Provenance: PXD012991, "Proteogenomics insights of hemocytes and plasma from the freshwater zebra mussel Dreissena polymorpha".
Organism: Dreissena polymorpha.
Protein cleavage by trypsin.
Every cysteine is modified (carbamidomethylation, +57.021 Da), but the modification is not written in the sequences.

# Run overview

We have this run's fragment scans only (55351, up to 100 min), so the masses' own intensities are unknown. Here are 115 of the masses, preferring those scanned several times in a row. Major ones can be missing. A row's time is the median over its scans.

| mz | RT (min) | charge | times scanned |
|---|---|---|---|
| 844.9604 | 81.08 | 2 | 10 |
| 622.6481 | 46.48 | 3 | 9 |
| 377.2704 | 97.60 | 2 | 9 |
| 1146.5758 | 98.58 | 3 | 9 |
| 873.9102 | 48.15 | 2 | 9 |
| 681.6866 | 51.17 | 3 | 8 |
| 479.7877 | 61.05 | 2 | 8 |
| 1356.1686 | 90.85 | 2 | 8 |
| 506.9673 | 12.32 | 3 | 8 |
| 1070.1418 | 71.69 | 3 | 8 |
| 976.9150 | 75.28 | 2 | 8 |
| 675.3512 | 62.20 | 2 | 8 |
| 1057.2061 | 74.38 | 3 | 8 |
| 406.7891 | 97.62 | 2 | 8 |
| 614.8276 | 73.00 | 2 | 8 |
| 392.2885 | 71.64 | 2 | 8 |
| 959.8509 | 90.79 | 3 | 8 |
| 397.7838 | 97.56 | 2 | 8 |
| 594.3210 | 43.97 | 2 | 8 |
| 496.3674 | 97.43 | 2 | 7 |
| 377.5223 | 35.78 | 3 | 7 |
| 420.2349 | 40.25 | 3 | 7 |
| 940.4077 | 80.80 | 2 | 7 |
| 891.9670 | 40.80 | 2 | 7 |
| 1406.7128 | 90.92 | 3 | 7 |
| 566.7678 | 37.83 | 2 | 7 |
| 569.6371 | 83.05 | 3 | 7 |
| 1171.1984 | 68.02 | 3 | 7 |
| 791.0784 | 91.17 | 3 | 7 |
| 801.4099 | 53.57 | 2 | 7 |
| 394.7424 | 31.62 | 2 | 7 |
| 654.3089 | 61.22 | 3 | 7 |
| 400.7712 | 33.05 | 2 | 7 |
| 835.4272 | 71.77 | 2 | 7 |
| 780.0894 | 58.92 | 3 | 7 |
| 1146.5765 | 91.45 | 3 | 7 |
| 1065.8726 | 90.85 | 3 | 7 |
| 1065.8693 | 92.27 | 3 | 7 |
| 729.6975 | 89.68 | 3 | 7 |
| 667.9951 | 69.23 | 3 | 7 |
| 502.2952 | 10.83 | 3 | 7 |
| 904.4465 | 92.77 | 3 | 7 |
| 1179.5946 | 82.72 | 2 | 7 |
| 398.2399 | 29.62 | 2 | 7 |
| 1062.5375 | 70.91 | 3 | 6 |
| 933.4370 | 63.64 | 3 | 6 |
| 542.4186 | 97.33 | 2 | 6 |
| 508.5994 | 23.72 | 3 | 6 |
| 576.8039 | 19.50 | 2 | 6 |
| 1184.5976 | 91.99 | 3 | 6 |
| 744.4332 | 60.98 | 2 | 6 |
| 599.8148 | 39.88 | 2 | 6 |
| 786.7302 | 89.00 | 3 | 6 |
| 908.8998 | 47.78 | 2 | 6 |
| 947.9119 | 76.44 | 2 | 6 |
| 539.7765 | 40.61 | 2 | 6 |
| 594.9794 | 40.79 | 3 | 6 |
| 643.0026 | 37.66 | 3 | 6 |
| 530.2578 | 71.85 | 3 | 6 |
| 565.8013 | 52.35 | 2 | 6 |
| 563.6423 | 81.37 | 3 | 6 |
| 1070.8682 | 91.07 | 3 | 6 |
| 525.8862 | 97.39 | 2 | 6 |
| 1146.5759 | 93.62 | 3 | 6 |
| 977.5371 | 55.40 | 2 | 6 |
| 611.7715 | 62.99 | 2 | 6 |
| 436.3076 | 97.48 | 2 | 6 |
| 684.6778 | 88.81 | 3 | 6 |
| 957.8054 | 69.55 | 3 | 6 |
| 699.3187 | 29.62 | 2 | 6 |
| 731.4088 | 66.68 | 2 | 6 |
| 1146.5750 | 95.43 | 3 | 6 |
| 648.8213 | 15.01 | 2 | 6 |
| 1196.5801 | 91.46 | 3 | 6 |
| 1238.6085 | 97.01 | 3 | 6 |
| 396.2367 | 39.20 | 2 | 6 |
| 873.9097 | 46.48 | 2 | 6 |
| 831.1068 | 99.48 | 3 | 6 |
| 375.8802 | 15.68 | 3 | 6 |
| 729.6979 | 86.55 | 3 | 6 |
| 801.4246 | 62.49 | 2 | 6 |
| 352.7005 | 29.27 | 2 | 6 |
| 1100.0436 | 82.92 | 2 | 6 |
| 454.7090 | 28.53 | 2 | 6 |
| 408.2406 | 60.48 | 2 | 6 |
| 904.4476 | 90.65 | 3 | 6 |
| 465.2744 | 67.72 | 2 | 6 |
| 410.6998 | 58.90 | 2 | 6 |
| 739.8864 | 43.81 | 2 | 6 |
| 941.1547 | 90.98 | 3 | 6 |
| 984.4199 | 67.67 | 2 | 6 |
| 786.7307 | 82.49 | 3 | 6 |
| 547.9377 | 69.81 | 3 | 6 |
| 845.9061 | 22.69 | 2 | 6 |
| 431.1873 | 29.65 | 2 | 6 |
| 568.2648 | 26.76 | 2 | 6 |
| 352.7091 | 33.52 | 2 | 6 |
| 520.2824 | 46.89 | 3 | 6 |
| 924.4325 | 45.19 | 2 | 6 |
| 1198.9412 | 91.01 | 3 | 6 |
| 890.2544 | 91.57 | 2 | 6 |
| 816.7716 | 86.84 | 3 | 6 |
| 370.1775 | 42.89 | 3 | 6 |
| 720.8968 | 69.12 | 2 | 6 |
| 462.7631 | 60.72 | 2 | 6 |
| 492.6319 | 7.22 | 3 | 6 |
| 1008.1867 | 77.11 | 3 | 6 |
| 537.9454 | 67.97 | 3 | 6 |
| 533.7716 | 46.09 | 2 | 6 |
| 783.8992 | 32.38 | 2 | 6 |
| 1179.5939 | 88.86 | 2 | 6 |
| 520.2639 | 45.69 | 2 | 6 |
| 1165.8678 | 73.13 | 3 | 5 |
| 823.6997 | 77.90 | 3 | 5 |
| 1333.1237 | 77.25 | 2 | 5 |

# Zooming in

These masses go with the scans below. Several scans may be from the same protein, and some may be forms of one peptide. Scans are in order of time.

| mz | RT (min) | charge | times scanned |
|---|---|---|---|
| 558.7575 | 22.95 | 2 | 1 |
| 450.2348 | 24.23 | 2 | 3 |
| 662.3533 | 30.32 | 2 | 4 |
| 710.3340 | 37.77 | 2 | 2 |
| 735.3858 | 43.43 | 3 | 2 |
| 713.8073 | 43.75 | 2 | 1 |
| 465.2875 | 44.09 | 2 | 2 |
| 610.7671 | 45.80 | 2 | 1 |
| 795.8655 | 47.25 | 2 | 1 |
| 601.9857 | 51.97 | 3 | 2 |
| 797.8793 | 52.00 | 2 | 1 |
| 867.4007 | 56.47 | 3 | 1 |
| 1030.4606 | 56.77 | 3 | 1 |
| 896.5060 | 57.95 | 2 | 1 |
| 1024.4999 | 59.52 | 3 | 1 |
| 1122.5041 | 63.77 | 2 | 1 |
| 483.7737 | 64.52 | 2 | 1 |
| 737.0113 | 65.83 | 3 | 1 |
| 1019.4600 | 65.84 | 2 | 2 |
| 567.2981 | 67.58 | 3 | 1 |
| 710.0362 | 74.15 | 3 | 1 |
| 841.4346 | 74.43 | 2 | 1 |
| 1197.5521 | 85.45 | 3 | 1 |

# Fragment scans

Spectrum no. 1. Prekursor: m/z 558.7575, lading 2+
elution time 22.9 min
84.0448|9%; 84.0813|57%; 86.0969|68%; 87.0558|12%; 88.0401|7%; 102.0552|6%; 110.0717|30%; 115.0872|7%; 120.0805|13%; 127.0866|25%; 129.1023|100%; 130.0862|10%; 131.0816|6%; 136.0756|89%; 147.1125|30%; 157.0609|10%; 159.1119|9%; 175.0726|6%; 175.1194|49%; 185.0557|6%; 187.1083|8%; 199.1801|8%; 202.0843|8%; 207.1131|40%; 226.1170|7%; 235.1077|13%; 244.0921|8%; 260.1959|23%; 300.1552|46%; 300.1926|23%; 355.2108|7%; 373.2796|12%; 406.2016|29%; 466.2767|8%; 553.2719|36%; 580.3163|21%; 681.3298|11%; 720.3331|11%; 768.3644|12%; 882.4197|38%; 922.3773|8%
What it could be:
* YANSQFSSGR (99%)
Explained peaks: 175.1194 [y(1)]; 406.2016 [y(4)]; 553.2719 [y(5)]; 681.3298 [y(6)]; 768.3644 [y(7)]; 235.1077 [b(2)]; 207.1131 [a(2)]; 84.0448 [imm Q-NH3]; 87.0558 [imm N]; 120.0805 [imm F]; 136.0756 [imm Y]

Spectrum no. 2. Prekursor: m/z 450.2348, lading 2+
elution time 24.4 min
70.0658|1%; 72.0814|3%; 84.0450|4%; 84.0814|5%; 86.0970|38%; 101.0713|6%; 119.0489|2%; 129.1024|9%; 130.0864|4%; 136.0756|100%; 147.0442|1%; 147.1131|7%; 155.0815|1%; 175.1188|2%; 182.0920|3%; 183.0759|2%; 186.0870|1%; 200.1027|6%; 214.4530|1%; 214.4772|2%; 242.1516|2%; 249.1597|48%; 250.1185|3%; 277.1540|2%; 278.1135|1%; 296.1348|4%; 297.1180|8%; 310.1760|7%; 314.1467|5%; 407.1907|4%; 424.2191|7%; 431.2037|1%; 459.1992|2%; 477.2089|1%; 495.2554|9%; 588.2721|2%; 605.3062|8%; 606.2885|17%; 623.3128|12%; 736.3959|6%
What it could be:
* YIQANYK (99%)
Explained peaks: 147.1131 [y(1)]; 310.1760 [y(2)]; 424.2191 [y(3)]; 495.2554 [y(4)]; 623.3128 [y(5)]; 736.3959 [y(6)]; 277.1540 [b(2)]; 129.1024 [y(1)-H2O]; 130.0864 [y(1)-NH3]; 407.1907 [y(3)-NH3]; 606.2885 [y(5)-NH3]; 249.1597 [a(2)]; 186.0870 [internal AN]; 200.1027 [internal QA]; 242.1516 [internal IQ]; 250.1185 [internal NY-CO]; 278.1135 [internal NY]; 314.1467 [internal QAN]; 477.2089 [internal QANY]; 84.0450 [imm Q-NH3]; 84.0814 [imm K-NH3]; 86.0970 [imm L/I]; 101.0713 [imm Q]; 136.0756 [imm Y]

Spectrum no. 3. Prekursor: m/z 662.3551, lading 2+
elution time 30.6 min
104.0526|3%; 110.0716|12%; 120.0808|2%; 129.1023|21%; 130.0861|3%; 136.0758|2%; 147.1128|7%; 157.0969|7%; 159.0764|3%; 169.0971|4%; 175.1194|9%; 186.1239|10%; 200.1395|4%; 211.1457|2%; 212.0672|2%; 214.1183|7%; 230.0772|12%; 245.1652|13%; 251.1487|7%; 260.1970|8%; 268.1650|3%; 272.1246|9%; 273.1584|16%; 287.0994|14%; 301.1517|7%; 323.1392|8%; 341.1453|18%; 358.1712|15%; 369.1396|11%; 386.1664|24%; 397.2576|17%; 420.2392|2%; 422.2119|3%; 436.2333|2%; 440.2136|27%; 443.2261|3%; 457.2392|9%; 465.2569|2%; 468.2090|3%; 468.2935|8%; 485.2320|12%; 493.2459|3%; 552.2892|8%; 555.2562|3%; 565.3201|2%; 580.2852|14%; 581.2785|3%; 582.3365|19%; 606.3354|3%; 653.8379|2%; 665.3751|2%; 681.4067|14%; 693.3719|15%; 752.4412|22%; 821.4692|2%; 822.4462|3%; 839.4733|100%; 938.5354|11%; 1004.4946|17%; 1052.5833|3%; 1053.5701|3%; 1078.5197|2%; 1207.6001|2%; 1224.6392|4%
What it could be:
* VGDNVSAVNAHLK (99%)
Explained peaks: 147.1128 [y(1)]; 260.1970 [y(2)]; 397.2576 [y(3)]; 468.2935 [y(4)]; 582.3365 [y(5)]; 681.4067 [y(6)]; 752.4412 [y(7)]; 839.4733 [y(8)]; 420.2392 [y(8)++]; 938.5354 [y(9)]; 1052.5833 [y(10)]; 1224.6392 [y(12)]; 157.0969 [b(2)]; 272.1246 [b(3)]; 386.1664 [b(4)]; 485.2320 [b(5)]; 130.0861 [y(1)-NH3]; 821.4692 [y(8)-H2O]; 822.4462 [y(8)-NH3]; 1207.6001 [y(12)-NH3]; 369.1396 [b(4)-NH3]; 468.2090 [b(5)-NH3]; 129.1023 [a(2)]; 358.1712 [a(4)]; 457.2392 [a(5)]; 653.8379 [p-NH3++]; 159.0764 [internal SA]; 186.1239 [internal NV-CO]; 214.1183 [internal NV]; 230.0772 [internal DN]; 251.1487 [internal HL]; 287.0994 [internal GDN]; 301.1517 [internal NVS]; 422.2119 [internal VNAH]; 436.2333 [internal NAHL]; 110.0716 [imm H]

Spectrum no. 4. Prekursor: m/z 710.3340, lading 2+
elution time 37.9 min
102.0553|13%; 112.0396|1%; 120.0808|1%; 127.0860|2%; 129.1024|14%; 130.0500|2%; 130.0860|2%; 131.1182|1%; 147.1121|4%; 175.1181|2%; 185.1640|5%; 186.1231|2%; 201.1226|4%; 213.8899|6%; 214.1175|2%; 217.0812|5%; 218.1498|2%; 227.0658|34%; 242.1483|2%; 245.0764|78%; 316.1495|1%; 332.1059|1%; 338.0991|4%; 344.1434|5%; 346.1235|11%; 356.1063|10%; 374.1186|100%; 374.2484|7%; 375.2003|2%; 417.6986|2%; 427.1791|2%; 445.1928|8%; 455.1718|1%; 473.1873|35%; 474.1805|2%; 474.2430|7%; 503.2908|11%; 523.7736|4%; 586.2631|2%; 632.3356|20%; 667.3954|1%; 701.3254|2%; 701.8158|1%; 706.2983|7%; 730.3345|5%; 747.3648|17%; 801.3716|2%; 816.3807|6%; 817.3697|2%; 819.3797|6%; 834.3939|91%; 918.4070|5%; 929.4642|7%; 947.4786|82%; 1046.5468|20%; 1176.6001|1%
What it could be:
* (+42.01)-SDEVISDEERAK (99%)
Explained peaks: 147.1121 [y(1)]; 218.1498 [y(2)]; 374.2484 [y(3)]; 503.2908 [y(4)]; 632.3356 [y(5)]; 747.3648 [y(6)]; 834.3939 [y(7)]; 417.6986 [y(7)++]; 947.4786 [y(8)]; 474.2430 [y(8)++]; 1046.5468 [y(9)]; 523.7736 [y(9)++]; 130.0500 [b(1)]; 245.0764 [b(2)]; 374.1186 [b(3)]; 473.1873 [b(4)]; 129.1024 [y(1)-H2O]; 130.0860 [y(1)-NH3]; 201.1226 [y(2)-NH3]; 730.3345 [y(6)-NH3]; 816.3807 [y(7)-H2O]; 817.3697 [y(7)-NH3]; 929.4642 [y(8)-H2O]; 227.0658 [b(2)-H2O]; 356.1063 [b(3)-H2O]; 455.1718 [b(4)-H2O]; 102.0553 [a(1)]; 217.0812 [a(2)]; 346.1235 [a(3)]; 445.1928 [a(4)]; 701.3254 [p-H2O++]; 701.8158 [p-NH3++]; 316.1495 [internal ISD]; 332.1059 [internal SDE]; 344.1434 [internal DEV]

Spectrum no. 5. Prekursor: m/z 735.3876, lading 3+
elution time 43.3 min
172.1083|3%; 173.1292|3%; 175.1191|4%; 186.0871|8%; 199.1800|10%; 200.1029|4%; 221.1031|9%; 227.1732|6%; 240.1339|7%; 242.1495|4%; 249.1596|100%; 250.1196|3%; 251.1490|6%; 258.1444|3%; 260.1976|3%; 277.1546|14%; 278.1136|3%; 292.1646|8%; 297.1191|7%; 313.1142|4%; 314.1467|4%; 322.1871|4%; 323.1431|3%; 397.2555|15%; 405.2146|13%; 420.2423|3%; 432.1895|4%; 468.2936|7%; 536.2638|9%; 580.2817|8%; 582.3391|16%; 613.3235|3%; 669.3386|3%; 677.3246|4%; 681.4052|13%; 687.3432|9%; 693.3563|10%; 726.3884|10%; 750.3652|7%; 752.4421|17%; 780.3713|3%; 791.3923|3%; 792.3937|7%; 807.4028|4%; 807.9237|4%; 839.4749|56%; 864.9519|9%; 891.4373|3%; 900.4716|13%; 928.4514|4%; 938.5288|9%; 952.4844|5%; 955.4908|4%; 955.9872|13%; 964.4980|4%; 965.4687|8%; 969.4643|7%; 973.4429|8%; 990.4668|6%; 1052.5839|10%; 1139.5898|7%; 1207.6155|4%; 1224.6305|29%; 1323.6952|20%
Compared with scan 3, this peptide measures about 880.45 Da heavier. Recurring here: that scan's y(5), y(6), y(7), y(8), y(8)++, y(9), y(10) and y(12).
What it could be:
* YIQANYKVGDNVSAVNAHLK (99%)
Explained peaks: 260.1976 [y(2)]; 397.2555 [y(3)]; 468.2936 [y(4)]; 582.3391 [y(5)]; 681.4052 [y(6)]; 752.4421 [y(7)]; 839.4749 [y(8)]; 420.2423 [y(8)++]; 938.5288 [y(9)]; 1052.5839 [y(10)]; 1224.6305 [y(12)]; 1323.6952 [y(13)]; 726.3884 [y(14)++]; 807.9237 [y(15)++]; 864.9519 [y(16)++]; 900.4716 [y(17)++]; 964.4980 [y(18)++]; 277.1546 [b(2)]; 405.2146 [b(3)]; 1207.6155 [y(12)-NH3]; 955.4908 [y(18)-H2O++]; 955.9872 [y(18)-NH3++]; 249.1596 [a(2)]; 172.1083 [internal QA-CO]; 186.0871 [internal AN]; 200.1029 [internal QA]; 240.1339 [internal VSA-H2O]; 242.1495 [internal IQ]; 250.1196 [internal NY-CO]; 251.1490 [internal HL]; 258.1444 [internal VSA]; 278.1136 [internal NY]; 292.1646 [internal YK]; 314.1467 [internal QAN]; 322.1871 [internal AHL]; 323.1431 [internal NAH]

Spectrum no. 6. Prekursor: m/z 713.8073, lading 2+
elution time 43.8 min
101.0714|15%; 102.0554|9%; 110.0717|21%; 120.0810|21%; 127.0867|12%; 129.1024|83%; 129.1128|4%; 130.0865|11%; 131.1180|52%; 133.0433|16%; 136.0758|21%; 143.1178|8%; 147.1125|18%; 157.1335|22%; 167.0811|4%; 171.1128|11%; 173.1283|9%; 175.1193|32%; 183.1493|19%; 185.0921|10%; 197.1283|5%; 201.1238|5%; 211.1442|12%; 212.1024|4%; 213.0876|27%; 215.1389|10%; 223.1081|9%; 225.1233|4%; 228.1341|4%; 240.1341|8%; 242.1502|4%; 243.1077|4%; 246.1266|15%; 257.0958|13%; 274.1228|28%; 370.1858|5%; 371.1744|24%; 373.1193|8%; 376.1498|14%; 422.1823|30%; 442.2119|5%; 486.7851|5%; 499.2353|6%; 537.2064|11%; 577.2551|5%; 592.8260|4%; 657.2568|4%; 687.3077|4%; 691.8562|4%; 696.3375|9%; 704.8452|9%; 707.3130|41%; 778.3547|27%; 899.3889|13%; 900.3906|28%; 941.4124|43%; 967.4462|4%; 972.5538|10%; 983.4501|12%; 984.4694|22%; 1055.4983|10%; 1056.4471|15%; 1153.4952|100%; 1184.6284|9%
What it could be:
* ICPDYAGIDSCR (99%)
Explained peaks: 175.1193 [y(1)]; 422.1823 [y(3)]; 537.2064 [y(4)]; 707.3130 [y(6)]; 778.3547 [y(7)]; 941.4124 [y(8)]; 1056.4471 [y(9)]; 1153.4952 [y(10)]; 577.2551 [y(10)++]; 657.2568 [y(11)++]; 274.1228 [b(2)]; 371.1744 [b(3)]; 246.1266 [a(2)]; 242.1502 [internal AGI]; 373.1193 [internal CPD]; 376.1498 [internal PDY]; 129.1128 [imm R]; 133.0433 [imm C(cam)]; 136.0758 [imm Y]

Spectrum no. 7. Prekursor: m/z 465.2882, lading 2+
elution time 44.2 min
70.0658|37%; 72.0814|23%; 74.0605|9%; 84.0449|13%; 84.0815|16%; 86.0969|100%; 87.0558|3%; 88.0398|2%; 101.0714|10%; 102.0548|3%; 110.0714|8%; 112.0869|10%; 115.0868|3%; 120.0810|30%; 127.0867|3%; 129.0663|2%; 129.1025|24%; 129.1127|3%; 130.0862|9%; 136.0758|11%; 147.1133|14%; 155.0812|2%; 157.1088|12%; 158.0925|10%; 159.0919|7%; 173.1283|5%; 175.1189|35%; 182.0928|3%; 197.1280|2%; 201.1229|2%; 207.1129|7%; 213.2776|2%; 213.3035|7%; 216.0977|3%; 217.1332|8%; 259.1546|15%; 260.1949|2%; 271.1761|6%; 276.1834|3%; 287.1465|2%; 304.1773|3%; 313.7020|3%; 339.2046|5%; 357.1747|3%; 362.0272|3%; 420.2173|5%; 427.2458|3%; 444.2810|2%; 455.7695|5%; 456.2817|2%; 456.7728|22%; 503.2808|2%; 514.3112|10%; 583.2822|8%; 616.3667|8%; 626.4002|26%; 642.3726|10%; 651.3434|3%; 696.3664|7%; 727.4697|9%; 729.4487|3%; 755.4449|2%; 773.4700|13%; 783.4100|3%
What it could be:
* RFPLQLR (95%)
Explained peaks: 175.1189 [y(1)]; 626.4002 [y(5)]; 313.7020 [y(5)++]; 773.4700 [y(6)]; 304.1773 [b(2)]; 514.3112 [b(4)]; 642.3726 [b(5)]; 755.4449 [b(6)]; 157.1088 [y(1)-H2O]; 158.0925 [y(1)-NH3]; 271.1761 [y(2)-NH3]; 287.1465 [b(2)-NH3]; 129.1127 [a(1)]; 276.1834 [a(2)]; 456.2817 [p-H2O++]; 456.7728 [p-NH3++]; 339.2046 [internal PLQ]; 70.0658 [imm P]; 84.0449 [imm Q-NH3]; 86.0969 [imm L/I]; 101.0714 [imm Q]; 112.0869 [imm R-NH3]; 120.0810 [imm F]

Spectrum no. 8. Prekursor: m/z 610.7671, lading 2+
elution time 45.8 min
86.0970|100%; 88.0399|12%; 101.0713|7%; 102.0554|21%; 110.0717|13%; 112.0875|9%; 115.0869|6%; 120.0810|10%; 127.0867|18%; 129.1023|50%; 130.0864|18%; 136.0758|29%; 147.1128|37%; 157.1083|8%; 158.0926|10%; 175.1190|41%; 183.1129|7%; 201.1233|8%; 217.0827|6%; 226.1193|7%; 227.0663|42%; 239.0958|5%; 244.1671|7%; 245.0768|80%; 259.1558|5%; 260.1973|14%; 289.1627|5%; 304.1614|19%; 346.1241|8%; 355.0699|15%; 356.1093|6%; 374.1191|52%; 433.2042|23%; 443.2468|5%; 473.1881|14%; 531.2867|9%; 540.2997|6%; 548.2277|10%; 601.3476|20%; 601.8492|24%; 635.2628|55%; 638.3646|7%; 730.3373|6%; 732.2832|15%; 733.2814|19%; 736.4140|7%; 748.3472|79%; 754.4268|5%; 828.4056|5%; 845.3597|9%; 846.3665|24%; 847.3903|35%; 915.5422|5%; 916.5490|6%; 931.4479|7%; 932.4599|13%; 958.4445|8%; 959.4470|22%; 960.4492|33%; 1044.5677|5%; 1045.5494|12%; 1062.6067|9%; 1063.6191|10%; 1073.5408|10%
Compared with scan 4, the neutral mass is about 199.13 Da lighter. The peaks in common include that scan's b(2), b(3) and b(4). Moved by the same mass: that scan's y(3) to 175.1190 (y(1) here), y(4) to 304.1614 (y(2) here), y(5) to 433.2042 (y(3) here), y(6) to 548.2277 (y(4) here), y(7) to 635.2628 (y(5) here).
What it could be:
* (+42.01)-SDEVISDEER (99%)
Explained peaks: 175.1190 [y(1)]; 304.1614 [y(2)]; 433.2042 [y(3)]; 548.2277 [y(4)]; 635.2628 [y(5)]; 748.3472 [y(6)]; 245.0768 [b(2)]; 374.1191 [b(3)]; 473.1881 [b(4)]; 157.1083 [y(1)-H2O]; 158.0926 [y(1)-NH3]; 730.3373 [y(6)-H2O]; 958.4445 [y(8)-H2O]; 227.0663 [b(2)-H2O]; 356.1093 [b(3)-H2O]; 102.0554 [a(1)]; 217.0827 [a(2)]; 346.1241 [a(3)]; 183.1129 [internal IS-H2O]; 201.1233 [internal IS]; 86.0970 [imm L/I]; 88.0399 [imm D]; 112.0875 [imm R-NH3]

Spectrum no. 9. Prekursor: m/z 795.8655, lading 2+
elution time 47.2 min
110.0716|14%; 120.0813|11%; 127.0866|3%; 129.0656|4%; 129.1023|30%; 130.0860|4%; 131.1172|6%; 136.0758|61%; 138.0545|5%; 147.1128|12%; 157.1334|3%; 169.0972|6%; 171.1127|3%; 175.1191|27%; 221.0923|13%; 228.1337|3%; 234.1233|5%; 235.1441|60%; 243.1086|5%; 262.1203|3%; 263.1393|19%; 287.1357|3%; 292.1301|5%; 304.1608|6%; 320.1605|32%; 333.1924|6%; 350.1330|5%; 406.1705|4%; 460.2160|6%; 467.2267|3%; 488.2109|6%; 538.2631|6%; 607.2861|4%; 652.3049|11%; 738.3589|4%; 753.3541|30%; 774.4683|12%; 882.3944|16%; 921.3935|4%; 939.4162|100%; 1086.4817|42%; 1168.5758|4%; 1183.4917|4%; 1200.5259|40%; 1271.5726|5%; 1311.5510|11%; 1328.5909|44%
What it could be:
* VYGANFGETNAYER (99%)
Explained peaks: 175.1191 [y(1)]; 304.1608 [y(2)]; 467.2267 [y(3)]; 538.2631 [y(4)]; 753.3541 [y(6)]; 882.3944 [y(7)]; 1086.4817 [y(9)]; 1200.5259 [y(10)]; 1271.5726 [y(11)]; 1328.5909 [y(12)]; 263.1393 [b(2)]; 320.1605 [b(3)]; 652.3049 [b(6)]; 939.4162 [b(9)]; 287.1357 [y(2)-NH3]; 1183.4917 [y(10)-NH3]; 1311.5510 [y(12)-NH3]; 488.2109 [b(5)-NH3]; 235.1441 [a(2)]; 129.0656 [internal GA]; 221.0923 [internal YG]; 234.1233 [internal NF-CO]; 243.1086 [internal GAN]; 262.1203 [internal NF]; 292.1301 [internal YGA]; 406.1705 [internal YGAN]; 120.0813 [imm F]; 136.0758 [imm Y]

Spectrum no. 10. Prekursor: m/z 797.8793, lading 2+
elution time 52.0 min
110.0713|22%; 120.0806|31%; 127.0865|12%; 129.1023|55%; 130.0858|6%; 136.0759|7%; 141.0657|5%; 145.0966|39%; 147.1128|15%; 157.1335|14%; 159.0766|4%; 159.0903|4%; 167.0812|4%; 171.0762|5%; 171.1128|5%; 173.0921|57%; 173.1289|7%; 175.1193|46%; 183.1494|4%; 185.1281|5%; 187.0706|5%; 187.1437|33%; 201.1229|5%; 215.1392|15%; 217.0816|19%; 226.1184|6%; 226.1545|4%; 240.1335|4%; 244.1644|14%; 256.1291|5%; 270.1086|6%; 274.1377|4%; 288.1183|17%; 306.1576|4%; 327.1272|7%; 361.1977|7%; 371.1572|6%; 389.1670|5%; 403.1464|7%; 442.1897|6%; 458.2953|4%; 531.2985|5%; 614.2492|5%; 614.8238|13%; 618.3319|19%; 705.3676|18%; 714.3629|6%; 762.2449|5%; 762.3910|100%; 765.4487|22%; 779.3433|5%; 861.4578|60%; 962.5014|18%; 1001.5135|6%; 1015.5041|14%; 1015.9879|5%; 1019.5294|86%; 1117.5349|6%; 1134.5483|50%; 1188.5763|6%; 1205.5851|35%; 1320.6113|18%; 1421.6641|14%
What it could be:
* TATDADGTVGSSGLWR at M+1 (99%)
Explained peaks: 175.1193 [y(1)]; 361.1977 [y(2)]; 531.2985 [y(4)]; 618.3319 [y(5)]; 705.3676 [y(6)]; 762.3910 [y(7)]; 861.4578 [y(8)]; 962.5014 [y(9)]; 1019.5294 [y(10)]; 1134.5483 [y(11)]; 1205.5851 [y(12)]; 1320.6113 [y(13)]; 1421.6641 [y(14)]; 173.0921 [b(2)]; 274.1377 [b(3)]; 389.1670 [b(4)]; 1001.5135 [y(10)-H2O]; 1117.5349 [y(11)-NH3]; 1188.5763 [y(12)-NH3]; 256.1291 [b(3)-H2O]; 371.1572 [b(4)-H2O]; 442.1897 [b(5)-H2O]; 614.2492 [b(7)-H2O]; 145.0966 [a(2)]; 141.0657 [internal GT-H2O]; 159.0766 [internal GT]; 171.1128 [internal GL]; 173.1289 [internal TV-CO]; 187.0706 [internal DA]; 201.1229 [internal TV]; 217.0816 [internal TD]; 270.1086 [internal ATD-H2O]; 288.1183 [internal ATD]; 403.1464 [internal TDAD]; 159.0903 [imm W]

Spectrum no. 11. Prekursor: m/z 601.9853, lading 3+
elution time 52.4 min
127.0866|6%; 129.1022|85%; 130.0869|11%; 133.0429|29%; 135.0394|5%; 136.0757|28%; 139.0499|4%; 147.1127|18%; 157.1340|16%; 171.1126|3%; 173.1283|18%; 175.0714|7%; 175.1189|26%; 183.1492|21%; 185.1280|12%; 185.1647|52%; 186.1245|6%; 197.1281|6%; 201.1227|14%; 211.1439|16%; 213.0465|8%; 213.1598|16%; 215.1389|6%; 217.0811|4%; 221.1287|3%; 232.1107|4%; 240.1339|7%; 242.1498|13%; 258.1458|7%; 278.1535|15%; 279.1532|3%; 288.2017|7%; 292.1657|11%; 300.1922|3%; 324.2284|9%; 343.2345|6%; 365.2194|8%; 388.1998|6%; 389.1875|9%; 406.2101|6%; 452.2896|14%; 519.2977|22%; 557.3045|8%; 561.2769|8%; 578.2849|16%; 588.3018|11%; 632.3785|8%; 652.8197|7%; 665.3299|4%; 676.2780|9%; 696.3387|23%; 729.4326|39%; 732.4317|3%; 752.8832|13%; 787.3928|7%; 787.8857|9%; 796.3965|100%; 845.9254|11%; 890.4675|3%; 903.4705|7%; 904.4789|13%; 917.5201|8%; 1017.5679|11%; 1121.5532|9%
What it could be:
* LVSLSEQQLIDCSRR (99%)
Explained peaks: 175.1189 [y(1)]; 578.2849 [y(4)]; 588.3018 [y(9)++]; 652.8197 [y(10)++]; 696.3387 [y(11)++]; 752.8832 [y(12)++]; 796.3965 [y(13)++]; 845.9254 [y(14)++]; 213.1598 [b(2)]; 300.1922 [b(3)]; 676.2780 [y(5)-NH3]; 787.3928 [y(13)-H2O++]; 787.8857 [y(13)-NH3++]; 185.1647 [a(2)]; 133.0429 [imm C(cam)]

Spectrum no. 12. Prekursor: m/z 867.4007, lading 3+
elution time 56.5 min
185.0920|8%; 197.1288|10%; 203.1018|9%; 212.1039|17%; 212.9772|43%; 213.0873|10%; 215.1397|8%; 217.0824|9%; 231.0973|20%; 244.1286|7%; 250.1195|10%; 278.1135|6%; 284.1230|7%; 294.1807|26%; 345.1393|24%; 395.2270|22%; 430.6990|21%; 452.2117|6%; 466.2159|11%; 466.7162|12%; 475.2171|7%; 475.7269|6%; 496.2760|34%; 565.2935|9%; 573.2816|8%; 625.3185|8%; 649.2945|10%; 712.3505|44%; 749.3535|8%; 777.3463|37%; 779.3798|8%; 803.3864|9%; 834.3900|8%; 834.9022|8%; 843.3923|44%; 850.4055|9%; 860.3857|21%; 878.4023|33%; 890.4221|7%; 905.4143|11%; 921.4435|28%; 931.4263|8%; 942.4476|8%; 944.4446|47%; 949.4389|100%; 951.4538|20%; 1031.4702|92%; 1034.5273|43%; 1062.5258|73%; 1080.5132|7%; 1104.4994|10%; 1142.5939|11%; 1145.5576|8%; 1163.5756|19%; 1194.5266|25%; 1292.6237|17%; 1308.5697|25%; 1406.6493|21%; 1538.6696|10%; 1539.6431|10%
What it could be:
* AEREYQTAITENYSTMSETTFK (99%)
Explained peaks: 294.1807 [y(2)]; 395.2270 [y(3)]; 496.2760 [y(4)]; 625.3185 [y(5)]; 712.3505 [y(6)]; 843.3923 [y(7)]; 944.4446 [y(8)]; 1031.4702 [y(9)]; 1194.5266 [y(10)]; 1308.5697 [y(11)]; 1538.6696 [y(13)]; 649.2945 [b(5)]; 777.3463 [b(6)]; 878.4023 [b(7)]; 949.4389 [b(8)]; 475.2171 [b(8)++]; 1062.5258 [b(9)]; 1163.5756 [b(10)]; 1292.6237 [b(11)]; 1406.6493 [b(12)]; 860.3857 [b(7)-H2O]; 430.6990 [b(7)-H2O++]; 931.4263 [b(8)-H2O]; 466.2159 [b(8)-H2O++]; 466.7162 [b(8)-NH3++]; 1145.5576 [b(10)-H2O]; 573.2816 [b(10)-H2O++]; 749.3535 [a(6)]; 850.4055 [a(7)]; 921.4435 [a(8)]; 1034.5273 [a(9)]; 185.0920 [internal TT-H2O]; 197.1288 [internal IT-H2O]; 203.1018 [internal TT]; 213.0873 [internal TE-H2O]; 215.1397 [internal IT]; 217.0824 [internal SE]; 231.0973 [internal TE]; 250.1195 [internal NY-CO]; 278.1135 [internal NY]; 345.1393 [internal TEN]

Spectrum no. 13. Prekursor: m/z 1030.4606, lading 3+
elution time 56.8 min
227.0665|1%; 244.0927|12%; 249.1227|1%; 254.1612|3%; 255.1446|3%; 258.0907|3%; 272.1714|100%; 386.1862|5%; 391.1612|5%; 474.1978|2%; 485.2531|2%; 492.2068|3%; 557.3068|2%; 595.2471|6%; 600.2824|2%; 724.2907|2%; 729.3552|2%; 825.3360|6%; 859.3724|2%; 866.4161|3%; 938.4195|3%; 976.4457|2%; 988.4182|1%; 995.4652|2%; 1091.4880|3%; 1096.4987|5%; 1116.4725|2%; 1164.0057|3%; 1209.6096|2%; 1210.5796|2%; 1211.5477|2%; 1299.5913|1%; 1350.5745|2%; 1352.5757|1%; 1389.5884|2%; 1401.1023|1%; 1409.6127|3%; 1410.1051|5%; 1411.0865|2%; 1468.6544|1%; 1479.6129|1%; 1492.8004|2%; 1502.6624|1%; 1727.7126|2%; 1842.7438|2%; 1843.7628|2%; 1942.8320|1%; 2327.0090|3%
What it could be:
* DQFTPCKVDGSDEQCLITEHGDLGDPR (99%)
Explained peaks: 272.1714 [y(2)]; 557.3068 [y(5)]; 729.3552 [y(7)]; 866.4161 [y(8)]; 995.4652 [y(9)]; 1096.4987 [y(10)]; 1209.6096 [y(11)]; 1299.5913 [y(23)++]; 244.0927 [b(2)]; 391.1612 [b(3)]; 492.2068 [b(4)]; 976.4457 [b(8)]; 1091.4880 [b(9)]; 1350.5745 [b(12)]; 1479.6129 [b(13)]; 1409.6127 [b(25)++]; 254.1612 [y(2)-H2O]; 255.1446 [y(2)-NH3]; 227.0665 [b(2)-NH3]; 474.1978 [b(4)-H2O]; 859.3724 [b(7)-H2O]; 988.4182 [b(17)-H2O++]; 1401.1023 [b(25)-NH3++]; 249.1227 [internal FT]; 258.0907 [internal PC]; 386.1862 [internal PCK]; 485.2531 [internal PCKV]; 600.2824 [internal PCKVD]; 1410.1051 [b(25)++ isotope]

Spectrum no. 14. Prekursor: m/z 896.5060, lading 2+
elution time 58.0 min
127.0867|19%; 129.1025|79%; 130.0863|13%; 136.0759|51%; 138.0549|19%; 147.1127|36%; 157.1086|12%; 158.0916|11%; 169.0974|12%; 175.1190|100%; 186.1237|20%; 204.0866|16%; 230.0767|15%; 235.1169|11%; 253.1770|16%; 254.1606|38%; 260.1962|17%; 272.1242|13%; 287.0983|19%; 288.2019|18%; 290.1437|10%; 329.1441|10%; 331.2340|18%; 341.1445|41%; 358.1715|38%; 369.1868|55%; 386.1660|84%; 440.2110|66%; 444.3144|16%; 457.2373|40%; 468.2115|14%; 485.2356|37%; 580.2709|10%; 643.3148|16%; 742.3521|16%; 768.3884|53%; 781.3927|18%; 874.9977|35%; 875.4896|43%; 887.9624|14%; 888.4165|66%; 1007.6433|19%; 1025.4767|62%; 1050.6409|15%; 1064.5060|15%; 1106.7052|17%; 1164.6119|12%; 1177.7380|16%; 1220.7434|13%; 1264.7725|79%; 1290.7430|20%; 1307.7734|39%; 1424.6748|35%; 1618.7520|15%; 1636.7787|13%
Against scan 3, the neutral mass is about 468.30 Da heavier. The peaks in common include scan 3's b(3), b(4), b(5), y(1) and y(2). Moved by the same mass: that scan's y(5) to 1050.6409 (y(9) here), y(7) to 1220.7434 (y(11) here), y(8) to 1307.7734 (y(12) here).
What it could be:
* VGDNVSAVNAHLK(+43.01)LALK (80%)
* something else (20%)
Explained peaks: 147.1127 [y(1)]; 260.1962 [y(2)]; 331.2340 [y(3)]; 444.3144 [y(4)]; 1050.6409 [y(9)]; 1220.7434 [y(11)]; 1307.7734 [y(12)]; 272.1242 [b(3)]; 386.1660 [b(4)]; 485.2356 [b(5)]; 1064.5060 [b(11)]; 130.0863 [y(1)-NH3]; 1290.7430 [y(12)-NH3]; 468.2115 [b(5)-NH3]; 129.1025 [a(2)]; 358.1715 [a(4)]; 457.2373 [a(5)]; 287.0983 [internal GDN]; 329.1441 [internal DNV]

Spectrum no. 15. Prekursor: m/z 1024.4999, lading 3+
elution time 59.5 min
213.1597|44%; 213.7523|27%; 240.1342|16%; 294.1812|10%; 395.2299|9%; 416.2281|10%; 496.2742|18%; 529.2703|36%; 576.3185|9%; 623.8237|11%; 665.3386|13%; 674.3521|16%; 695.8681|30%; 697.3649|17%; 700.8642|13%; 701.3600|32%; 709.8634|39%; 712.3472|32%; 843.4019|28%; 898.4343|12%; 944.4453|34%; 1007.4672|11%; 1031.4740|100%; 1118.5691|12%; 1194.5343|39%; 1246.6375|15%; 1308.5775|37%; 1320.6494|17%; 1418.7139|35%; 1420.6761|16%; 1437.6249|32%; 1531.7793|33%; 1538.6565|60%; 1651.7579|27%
What it could be:
* LVEKAEREYQTAITENYSTMSETTFK at M+2 (99%)
Explained peaks: 294.1812 [y(2)]; 395.2299 [y(3)]; 496.2742 [y(4)]; 712.3472 [y(6)]; 843.4019 [y(7)]; 944.4453 [y(8)]; 1031.4740 [y(9)]; 1194.5343 [y(10)]; 1308.5775 [y(11)]; 1437.6249 [y(12)]; 1538.6565 [y(13)]; 1651.7579 [y(14)]; 213.1597 [b(2)]; 1118.5691 [b(9)]; 1246.6375 [b(10)]; 623.8237 [b(10)++]; 674.3521 [b(11)++]; 1418.7139 [b(12)]; 709.8634 [b(12)++]; 1420.6761 [y(24)-NH3++]; 665.3386 [b(11)-H2O++]; 700.8642 [b(12)-H2O++]; 701.3600 [b(12)-NH3++]

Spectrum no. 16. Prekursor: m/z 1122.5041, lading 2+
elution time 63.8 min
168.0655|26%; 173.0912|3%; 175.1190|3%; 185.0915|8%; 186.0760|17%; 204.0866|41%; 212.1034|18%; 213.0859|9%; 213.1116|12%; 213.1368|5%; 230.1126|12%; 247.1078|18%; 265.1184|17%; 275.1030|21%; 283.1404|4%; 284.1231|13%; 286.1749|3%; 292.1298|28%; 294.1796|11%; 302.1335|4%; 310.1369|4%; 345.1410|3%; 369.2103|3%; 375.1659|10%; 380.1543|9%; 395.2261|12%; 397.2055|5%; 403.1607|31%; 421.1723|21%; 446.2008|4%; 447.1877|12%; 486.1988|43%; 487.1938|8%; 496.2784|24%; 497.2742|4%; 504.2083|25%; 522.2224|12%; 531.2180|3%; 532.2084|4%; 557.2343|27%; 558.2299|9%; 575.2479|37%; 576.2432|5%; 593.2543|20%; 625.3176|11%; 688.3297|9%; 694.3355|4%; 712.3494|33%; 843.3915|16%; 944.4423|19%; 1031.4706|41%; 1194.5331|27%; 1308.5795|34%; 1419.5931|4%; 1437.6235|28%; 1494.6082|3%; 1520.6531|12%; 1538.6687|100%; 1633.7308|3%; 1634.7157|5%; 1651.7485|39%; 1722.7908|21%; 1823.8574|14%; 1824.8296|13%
Relative to scan 12, the neutral mass is about 356.19 Da lighter. Recurring here: scan 12's y(5), y(6), y(7), y(8), y(9), y(10), y(11) and y(13). Shifted by that mass: that scan's b(7) to 522.2224 (b(4) here), b(8) to 593.2543 (b(5) here).
What it could be:
* EYQTAITENYSTMSETTFK (99%)
Explained peaks: 294.1796 [y(2)]; 395.2261 [y(3)]; 496.2784 [y(4)]; 625.3176 [y(5)]; 712.3494 [y(6)]; 843.3915 [y(7)]; 944.4423 [y(8)]; 1031.4706 [y(9)]; 1194.5331 [y(10)]; 1308.5795 [y(11)]; 1437.6235 [y(12)]; 1538.6687 [y(13)]; 1651.7485 [y(14)]; 1722.7908 [y(15)]; 1823.8574 [y(16)]; 421.1723 [b(3)]; 522.2224 [b(4)]; 593.2543 [b(5)]; 694.3355 [y(6)-H2O]; 1419.5931 [y(12)-H2O]; 1520.6531 [y(13)-H2O]; 1633.7308 [y(14)-H2O]; 1634.7157 [y(14)-NH3]; 275.1030 [b(2)-H2O]; 403.1607 [b(3)-H2O]; 504.2083 [b(4)-H2O]; 575.2479 [b(5)-H2O]; 688.3297 [b(6)-H2O]; 265.1184 [a(2)]; 173.0912 [internal TA]; 212.1034 [internal QT-H2O]; 230.1126 [internal QT]; 286.1749 [internal TAI]; 292.1298 [internal YQ]; 345.1410 [internal TEN]

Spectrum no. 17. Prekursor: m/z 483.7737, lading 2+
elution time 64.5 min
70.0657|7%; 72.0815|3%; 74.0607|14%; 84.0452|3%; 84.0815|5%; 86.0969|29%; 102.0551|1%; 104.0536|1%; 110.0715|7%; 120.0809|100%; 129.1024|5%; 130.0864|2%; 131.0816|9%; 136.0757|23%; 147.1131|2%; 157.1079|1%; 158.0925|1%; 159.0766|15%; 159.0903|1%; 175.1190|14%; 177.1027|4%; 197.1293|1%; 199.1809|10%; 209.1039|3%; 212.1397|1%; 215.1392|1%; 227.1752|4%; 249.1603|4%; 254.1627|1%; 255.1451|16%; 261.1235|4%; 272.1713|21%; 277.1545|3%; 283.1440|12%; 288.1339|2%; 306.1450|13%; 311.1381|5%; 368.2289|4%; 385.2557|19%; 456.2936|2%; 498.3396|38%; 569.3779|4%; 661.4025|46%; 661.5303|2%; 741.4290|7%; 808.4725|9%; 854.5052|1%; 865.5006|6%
What it could be:
* TGFYLIPR (99%)
Explained peaks: 175.1190 [y(1)]; 272.1713 [y(2)]; 385.2557 [y(3)]; 498.3396 [y(4)]; 661.4025 [y(5)]; 808.4725 [y(6)]; 865.5006 [y(7)]; 159.0766 [b(2)]; 306.1450 [b(3)]; 157.1079 [y(1)-H2O]; 158.0925 [y(1)-NH3]; 254.1627 [y(2)-H2O]; 255.1451 [y(2)-NH3]; 368.2289 [y(3)-NH3]; 288.1339 [b(3)-H2O]; 74.0607 [a(1)]; 131.0816 [a(2)]; 199.1809 [internal LI-CO]; 227.1752 [internal LI]; 249.1603 [internal YL-CO]; 277.1545 [internal YL]; 283.1440 [internal FY-CO]; 311.1381 [internal FY]; 70.0657 [imm P]; 86.0969 [imm L/I]; 120.0809 [imm F]; 136.0757 [imm Y]

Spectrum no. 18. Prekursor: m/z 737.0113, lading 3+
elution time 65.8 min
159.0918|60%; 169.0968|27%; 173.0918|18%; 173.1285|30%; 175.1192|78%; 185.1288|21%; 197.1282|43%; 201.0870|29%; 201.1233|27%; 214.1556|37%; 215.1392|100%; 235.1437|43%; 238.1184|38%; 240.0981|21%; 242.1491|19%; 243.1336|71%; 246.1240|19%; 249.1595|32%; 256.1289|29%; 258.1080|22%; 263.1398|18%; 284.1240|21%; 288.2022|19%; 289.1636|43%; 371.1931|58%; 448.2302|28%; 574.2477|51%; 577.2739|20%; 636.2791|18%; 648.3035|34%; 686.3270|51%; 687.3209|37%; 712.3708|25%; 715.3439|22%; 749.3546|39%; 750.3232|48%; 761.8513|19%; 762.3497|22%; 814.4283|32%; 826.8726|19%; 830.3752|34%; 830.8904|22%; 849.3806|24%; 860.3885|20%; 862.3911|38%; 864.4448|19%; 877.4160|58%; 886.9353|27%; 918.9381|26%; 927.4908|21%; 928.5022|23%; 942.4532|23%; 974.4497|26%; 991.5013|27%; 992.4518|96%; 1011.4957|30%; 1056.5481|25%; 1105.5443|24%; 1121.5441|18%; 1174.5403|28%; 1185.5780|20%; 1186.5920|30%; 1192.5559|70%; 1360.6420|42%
What it could be:
* K(+43.01)EASDFQPASIDQTAESWR (65%)
* (+43.01)-KEASDFQPASIDQTAESWR (25%)
Explained peaks for the leading candidate: 175.1192 [y(1)]; 448.2302 [y(3)]; 577.2739 [y(4)]; 648.3035 [y(5)]; 749.3546 [y(6)]; 877.4160 [y(7)]; 992.4518 [y(8)]; 1105.5443 [y(9)]; 1192.5559 [y(10)]; 1360.6420 [y(12)]; 574.2477 [b(5)]; 849.3806 [b(7)]; 860.3885 [y(7)-NH3]; 974.4497 [y(8)-H2O]; 1174.5403 [y(10)-H2O]; 284.1240 [b(2)-NH3]; 238.1184 [internal PAS-H2O]; 256.1289 [internal PAS]; 159.0918 [imm W]

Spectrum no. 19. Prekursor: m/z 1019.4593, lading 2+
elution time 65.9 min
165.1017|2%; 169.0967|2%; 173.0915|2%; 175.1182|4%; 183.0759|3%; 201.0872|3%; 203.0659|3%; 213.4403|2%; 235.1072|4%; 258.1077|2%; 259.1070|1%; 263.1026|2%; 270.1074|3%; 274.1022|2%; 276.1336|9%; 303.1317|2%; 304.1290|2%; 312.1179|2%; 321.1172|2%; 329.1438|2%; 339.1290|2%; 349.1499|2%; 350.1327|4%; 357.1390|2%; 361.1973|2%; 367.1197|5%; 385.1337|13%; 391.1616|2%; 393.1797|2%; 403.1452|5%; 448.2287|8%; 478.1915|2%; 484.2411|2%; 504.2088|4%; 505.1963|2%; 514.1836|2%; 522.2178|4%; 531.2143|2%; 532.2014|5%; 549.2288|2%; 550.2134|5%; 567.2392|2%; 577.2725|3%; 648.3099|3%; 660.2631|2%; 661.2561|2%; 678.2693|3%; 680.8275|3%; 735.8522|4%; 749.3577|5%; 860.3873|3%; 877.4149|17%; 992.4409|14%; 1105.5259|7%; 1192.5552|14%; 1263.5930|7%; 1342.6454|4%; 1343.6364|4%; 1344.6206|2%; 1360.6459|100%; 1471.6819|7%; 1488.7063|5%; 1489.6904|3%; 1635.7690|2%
What it could be:
* EASDFQPASIDQTAESWR (99%)
Explained peaks: 175.1182 [y(1)]; 361.1973 [y(2)]; 448.2287 [y(3)]; 577.2725 [y(4)]; 648.3099 [y(5)]; 749.3577 [y(6)]; 877.4149 [y(7)]; 992.4409 [y(8)]; 1105.5259 [y(9)]; 1192.5552 [y(10)]; 1263.5930 [y(11)]; 1360.6459 [y(12)]; 680.8275 [y(12)++]; 1488.7063 [y(13)]; 1635.7690 [y(14)]; 201.0872 [b(2)]; 403.1452 [b(4)]; 550.2134 [b(5)]; 678.2693 [b(6)]; 860.3873 [y(7)-NH3]; 1342.6454 [y(12)-H2O]; 1471.6819 [y(13)-NH3]; 735.8522 [y(13)-H2O++]; 183.0759 [b(2)-H2O]; 270.1074 [b(3)-H2O]; 385.1337 [b(4)-H2O]; 532.2014 [b(5)-H2O]; 660.2631 [b(6)-H2O]; 173.0915 [a(2)]; 522.2178 [a(5)]; 169.0967 [internal PA]; 203.0659 [internal SD]; 235.1072 [internal DF-CO]; 263.1026 [internal DF]; 274.1022 [internal ASD]; 276.1336 [internal FQ]; 350.1327 [internal SDF]; 391.1616 [internal DFQ]; 478.1915 [internal SDFQ]; 484.2411 [internal PASID]

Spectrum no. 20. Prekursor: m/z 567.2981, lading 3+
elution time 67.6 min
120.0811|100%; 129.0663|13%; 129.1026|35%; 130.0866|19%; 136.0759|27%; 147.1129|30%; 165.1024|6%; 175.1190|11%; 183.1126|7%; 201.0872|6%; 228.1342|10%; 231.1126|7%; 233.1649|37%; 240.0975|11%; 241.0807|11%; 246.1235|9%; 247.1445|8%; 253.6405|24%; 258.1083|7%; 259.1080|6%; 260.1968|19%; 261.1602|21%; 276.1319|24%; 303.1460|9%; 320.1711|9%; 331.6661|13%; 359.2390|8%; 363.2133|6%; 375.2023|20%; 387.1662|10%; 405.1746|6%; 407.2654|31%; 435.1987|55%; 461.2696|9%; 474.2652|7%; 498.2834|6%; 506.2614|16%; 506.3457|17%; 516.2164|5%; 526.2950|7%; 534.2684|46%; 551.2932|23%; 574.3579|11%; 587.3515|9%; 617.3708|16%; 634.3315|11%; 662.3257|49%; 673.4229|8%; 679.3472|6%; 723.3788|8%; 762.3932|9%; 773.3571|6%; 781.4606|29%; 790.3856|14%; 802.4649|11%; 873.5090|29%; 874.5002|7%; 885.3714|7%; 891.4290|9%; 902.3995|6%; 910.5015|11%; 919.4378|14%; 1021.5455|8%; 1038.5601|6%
What it could be:
* YRDVQQEFQVFLK (99%)
Explained peaks: 147.1129 [y(1)]; 260.1968 [y(2)]; 407.2654 [y(3)]; 781.4606 [y(6)]; 910.5015 [y(7)]; 1038.5601 [y(8)]; 320.1711 [b(2)]; 435.1987 [b(3)]; 534.2684 [b(4)]; 662.3257 [b(5)]; 331.6661 [b(5)++]; 790.3856 [b(6)]; 129.1026 [y(1)-H2O]; 130.0866 [y(1)-NH3]; 617.3708 [y(5)-NH3]; 303.1460 [b(2)-NH3]; 773.3571 [b(6)-NH3]; 902.3995 [b(7)-NH3]; 634.3315 [a(5)]; 762.3932 [a(6)]; 228.1342 [internal VQ]; 233.1649 [internal FL-CO]; 240.0975 [internal QE-H2O]; 247.1445 [internal VF]; 258.1083 [internal QE]; 261.1602 [internal FL]; 276.1319 [internal FQ]; 375.2023 [internal FQV]; 387.1662 [internal QEF-H2O]; 405.1746 [internal QEF]; 120.0811 [imm F]; 136.0759 [imm Y]

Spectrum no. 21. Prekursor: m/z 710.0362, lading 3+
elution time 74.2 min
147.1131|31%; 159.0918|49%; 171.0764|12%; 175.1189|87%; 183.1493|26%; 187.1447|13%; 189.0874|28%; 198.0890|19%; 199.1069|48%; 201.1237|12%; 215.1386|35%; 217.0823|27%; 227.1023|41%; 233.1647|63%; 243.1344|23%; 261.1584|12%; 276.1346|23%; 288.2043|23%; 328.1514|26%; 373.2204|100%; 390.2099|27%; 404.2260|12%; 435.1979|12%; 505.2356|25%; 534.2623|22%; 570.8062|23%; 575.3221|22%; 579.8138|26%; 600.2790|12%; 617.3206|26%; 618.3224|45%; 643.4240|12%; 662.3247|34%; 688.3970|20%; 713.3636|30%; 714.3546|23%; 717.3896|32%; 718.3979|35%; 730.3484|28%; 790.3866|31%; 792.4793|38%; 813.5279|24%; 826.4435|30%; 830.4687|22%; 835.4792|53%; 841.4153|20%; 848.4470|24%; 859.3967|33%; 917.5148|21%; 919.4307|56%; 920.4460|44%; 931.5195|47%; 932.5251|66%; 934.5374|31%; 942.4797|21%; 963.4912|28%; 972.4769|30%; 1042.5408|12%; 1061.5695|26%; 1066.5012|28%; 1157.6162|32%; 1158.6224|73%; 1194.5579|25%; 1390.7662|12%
Against scan 20, this peptide measures about 428.21 Da heavier. The peaks in common include scan 20's b(3), b(4), b(5) and b(6). Moved by the same mass: that scan's y(1) to 575.3221 (y(4) here), y(2) to 688.3970 (y(5) here), y(3) to 835.4792 (y(6) here).
What it could be:
* YRDVQQEFQVFLK(+43.01)QTR (90%)
Explained peaks: 175.1189 [y(1)]; 404.2260 [y(3)]; 575.3221 [y(4)]; 688.3970 [y(5)]; 835.4792 [y(6)]; 934.5374 [y(7)]; 435.1979 [b(3)]; 534.2623 [b(4)]; 662.3247 [b(5)]; 790.3866 [b(6)]; 919.4307 [b(7)]; 1066.5012 [b(8)]; 1194.5579 [b(9)]; 917.5148 [y(7)-NH3]

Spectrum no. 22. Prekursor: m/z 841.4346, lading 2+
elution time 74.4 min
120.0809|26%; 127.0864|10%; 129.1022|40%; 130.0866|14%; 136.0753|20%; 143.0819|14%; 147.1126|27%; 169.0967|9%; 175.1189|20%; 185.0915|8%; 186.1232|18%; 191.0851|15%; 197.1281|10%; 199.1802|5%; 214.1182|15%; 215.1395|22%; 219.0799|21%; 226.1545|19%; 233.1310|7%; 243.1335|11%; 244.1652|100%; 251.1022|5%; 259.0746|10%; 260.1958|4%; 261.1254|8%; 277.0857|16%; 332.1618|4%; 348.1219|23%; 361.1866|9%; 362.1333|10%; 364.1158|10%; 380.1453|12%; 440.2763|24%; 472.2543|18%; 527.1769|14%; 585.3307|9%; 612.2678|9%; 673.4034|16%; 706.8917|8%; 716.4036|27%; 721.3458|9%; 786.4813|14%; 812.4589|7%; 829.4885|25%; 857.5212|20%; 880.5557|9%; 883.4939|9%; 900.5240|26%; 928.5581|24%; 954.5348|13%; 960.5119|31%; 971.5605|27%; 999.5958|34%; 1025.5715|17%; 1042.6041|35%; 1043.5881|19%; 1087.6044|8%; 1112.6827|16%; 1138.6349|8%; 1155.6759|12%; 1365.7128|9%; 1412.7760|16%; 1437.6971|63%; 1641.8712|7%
What it could be:
* YSEM(+15.99)IAAALGALK(+43.01)ER (80%)
* something else (20%)
Explained peaks: 175.1189 [y(1)]; 716.4036 [y(6)]; 829.4885 [y(7)]; 900.5240 [y(8)]; 971.5605 [y(9)]; 1042.6041 [y(10)]; 1155.6759 [y(11)]; 251.1022 [b(2)]; 380.1453 [b(3)]; 527.1769 [b(4)]; 812.4589 [y(7)-NH3]; 883.4939 [y(8)-NH3]; 954.5348 [y(9)-NH3]; 1025.5715 [y(10)-NH3]; 362.1333 [b(3)-H2O]; 214.1182 [internal AAA]; 332.1618 [internal M(+15.99)IA]; 364.1158 [internal SEM(+15.99)]; 136.0753 [imm Y]

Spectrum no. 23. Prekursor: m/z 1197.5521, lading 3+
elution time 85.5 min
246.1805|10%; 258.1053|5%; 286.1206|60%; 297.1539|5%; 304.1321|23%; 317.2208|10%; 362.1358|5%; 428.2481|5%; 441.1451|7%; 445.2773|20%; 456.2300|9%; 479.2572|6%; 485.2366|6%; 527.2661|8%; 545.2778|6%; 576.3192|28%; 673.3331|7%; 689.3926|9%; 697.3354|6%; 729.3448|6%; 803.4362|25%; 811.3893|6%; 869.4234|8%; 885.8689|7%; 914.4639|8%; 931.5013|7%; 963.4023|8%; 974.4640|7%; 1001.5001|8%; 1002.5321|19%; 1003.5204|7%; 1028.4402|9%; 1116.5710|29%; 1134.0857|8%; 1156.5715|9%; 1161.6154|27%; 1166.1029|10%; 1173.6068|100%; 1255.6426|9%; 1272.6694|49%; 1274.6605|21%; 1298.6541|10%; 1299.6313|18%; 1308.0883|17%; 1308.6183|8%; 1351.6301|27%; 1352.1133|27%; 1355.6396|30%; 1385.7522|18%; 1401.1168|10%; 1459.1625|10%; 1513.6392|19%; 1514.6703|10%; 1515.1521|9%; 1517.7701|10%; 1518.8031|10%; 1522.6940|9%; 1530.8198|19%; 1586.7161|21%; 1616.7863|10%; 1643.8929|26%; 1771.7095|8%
What it could be: none found

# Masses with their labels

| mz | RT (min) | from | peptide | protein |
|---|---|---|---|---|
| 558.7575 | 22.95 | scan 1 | YANSQFSSGR | Pyruvate dehydrogenase phosphatase regulatory subunit, mitochondrial (A0A9D4EHQ1) |
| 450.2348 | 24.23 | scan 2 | YIQANYK | H15 domain-containing protein (A0A9D4RUR2) |
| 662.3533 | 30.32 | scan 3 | VGDNVSAVNAHLK | H15 domain-containing protein (A0A9D4RUR2) |
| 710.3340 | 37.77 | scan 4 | (+42.01)-SDEVISDEERAK | F-actin-capping protein subunit alpha (A0A9D4GM09) |
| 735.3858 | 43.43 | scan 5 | YIQANYKVGDNVSAVNAHLK | H15 domain-containing protein (A0A9D4RUR2) |
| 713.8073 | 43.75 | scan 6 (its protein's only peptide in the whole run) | ICPDYAGIDSCR | Claudin (A0A9D4BDW8) (rests on one peptide) |
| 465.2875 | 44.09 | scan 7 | RFPLQLR | Uncharacterized protein (A0A9D4HF87) |
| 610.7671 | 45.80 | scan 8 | (+42.01)-SDEVISDEER | F-actin-capping protein subunit alpha (A0A9D4GM09) |
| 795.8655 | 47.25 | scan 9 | VYGANFGETNAYER | Pyruvate dehydrogenase phosphatase regulatory subunit, mitochondrial (A0A9D4EHQ1) |
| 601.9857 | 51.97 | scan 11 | LVSLSEQQLIDCSRR | Cathepsin L (A0A9D4D622) |
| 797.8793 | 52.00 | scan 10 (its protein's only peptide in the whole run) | TATDADGTVGSSGLWR at M+1 | Claudin (A0A9D4BDW8) (rests on one peptide) |
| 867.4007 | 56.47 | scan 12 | AEREYQTAITENYSTMSETTFK | F-actin-capping protein subunit alpha (A0A9D4GM09) |
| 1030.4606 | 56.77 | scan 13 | DQFTPCKVDGSDEQCLITEHGDLGDPR | F-actin-capping protein subunit alpha (A0A9D4GM09) |
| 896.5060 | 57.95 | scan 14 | VGDNVSAVNAHLK(+43.01)LALK (uncertain) | H15 domain-containing protein (A0A9D4RUR2), if the peptide is right |
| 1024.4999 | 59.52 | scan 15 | LVEKAEREYQTAITENYSTMSETTFK at M+2 | F-actin-capping protein subunit alpha (A0A9D4GM09) |
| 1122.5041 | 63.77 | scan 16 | EYQTAITENYSTMSETTFK | F-actin-capping protein subunit alpha (A0A9D4GM09) |
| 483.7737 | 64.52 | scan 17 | TGFYLIPR | CRAL-TRIO domain-containing protein (A0A9D4G0U3) |
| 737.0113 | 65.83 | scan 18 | K(+43.01)EASDFQPASIDQTAESWR (site uncertain) | F-actin-capping protein subunit alpha (A0A9D4GM09) |
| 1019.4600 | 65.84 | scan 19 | EASDFQPASIDQTAESWR | F-actin-capping protein subunit alpha (A0A9D4GM09) |
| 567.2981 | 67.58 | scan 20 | YRDVQQEFQVFLK | Uncharacterized protein (A0A9D4N5X2) |
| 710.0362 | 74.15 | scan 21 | YRDVQQEFQVFLK(+43.01)QTR | Uncharacterized protein (A0A9D4N5X2) |
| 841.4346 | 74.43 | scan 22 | YSEM(+15.99)IAAALGALK(+43.01)ER (uncertain) | H15 domain-containing protein (A0A9D4RUR2), if the peptide is right |
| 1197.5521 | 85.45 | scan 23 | unassigned | - |

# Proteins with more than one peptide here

- Scans 1 and 9: 2 peptides of Pyruvate dehydrogenase phosphatase regulatory subunit, mitochondrial (DPMN_179760, A0A9D4EHQ1). These scans cover residues 475-484 and 497-510 of its 915 residues.
- Scans 2, 3 and 5: 3 peptides of H15 domain-containing protein (DPMN_003384, A0A9D4RUR2). These scans cover residues 58-77 of its 199 residues. Scans 14 and 22 may belong here too.
- Scans 4, 8, 12, 13, 15, 16, 18 and 19: 8 peptides of F-actin-capping protein subunit alpha (DPMN_121042, A0A9D4GM09). These scans cover residues 2-13, 57-83, 100-118 and 230-255 of its 288 residues.
- Scans 6 and 10: 2 peptides of Claudin (DPMN_074255, A0A9D4BDW8). These scans cover residues 49-76 of its 191 residues.
- Scans 20 and 21: 2 peptides of Uncharacterized protein (DPMN_012493, A0A9D4N5X2). These scans cover residues 30-45 of its 50 residues.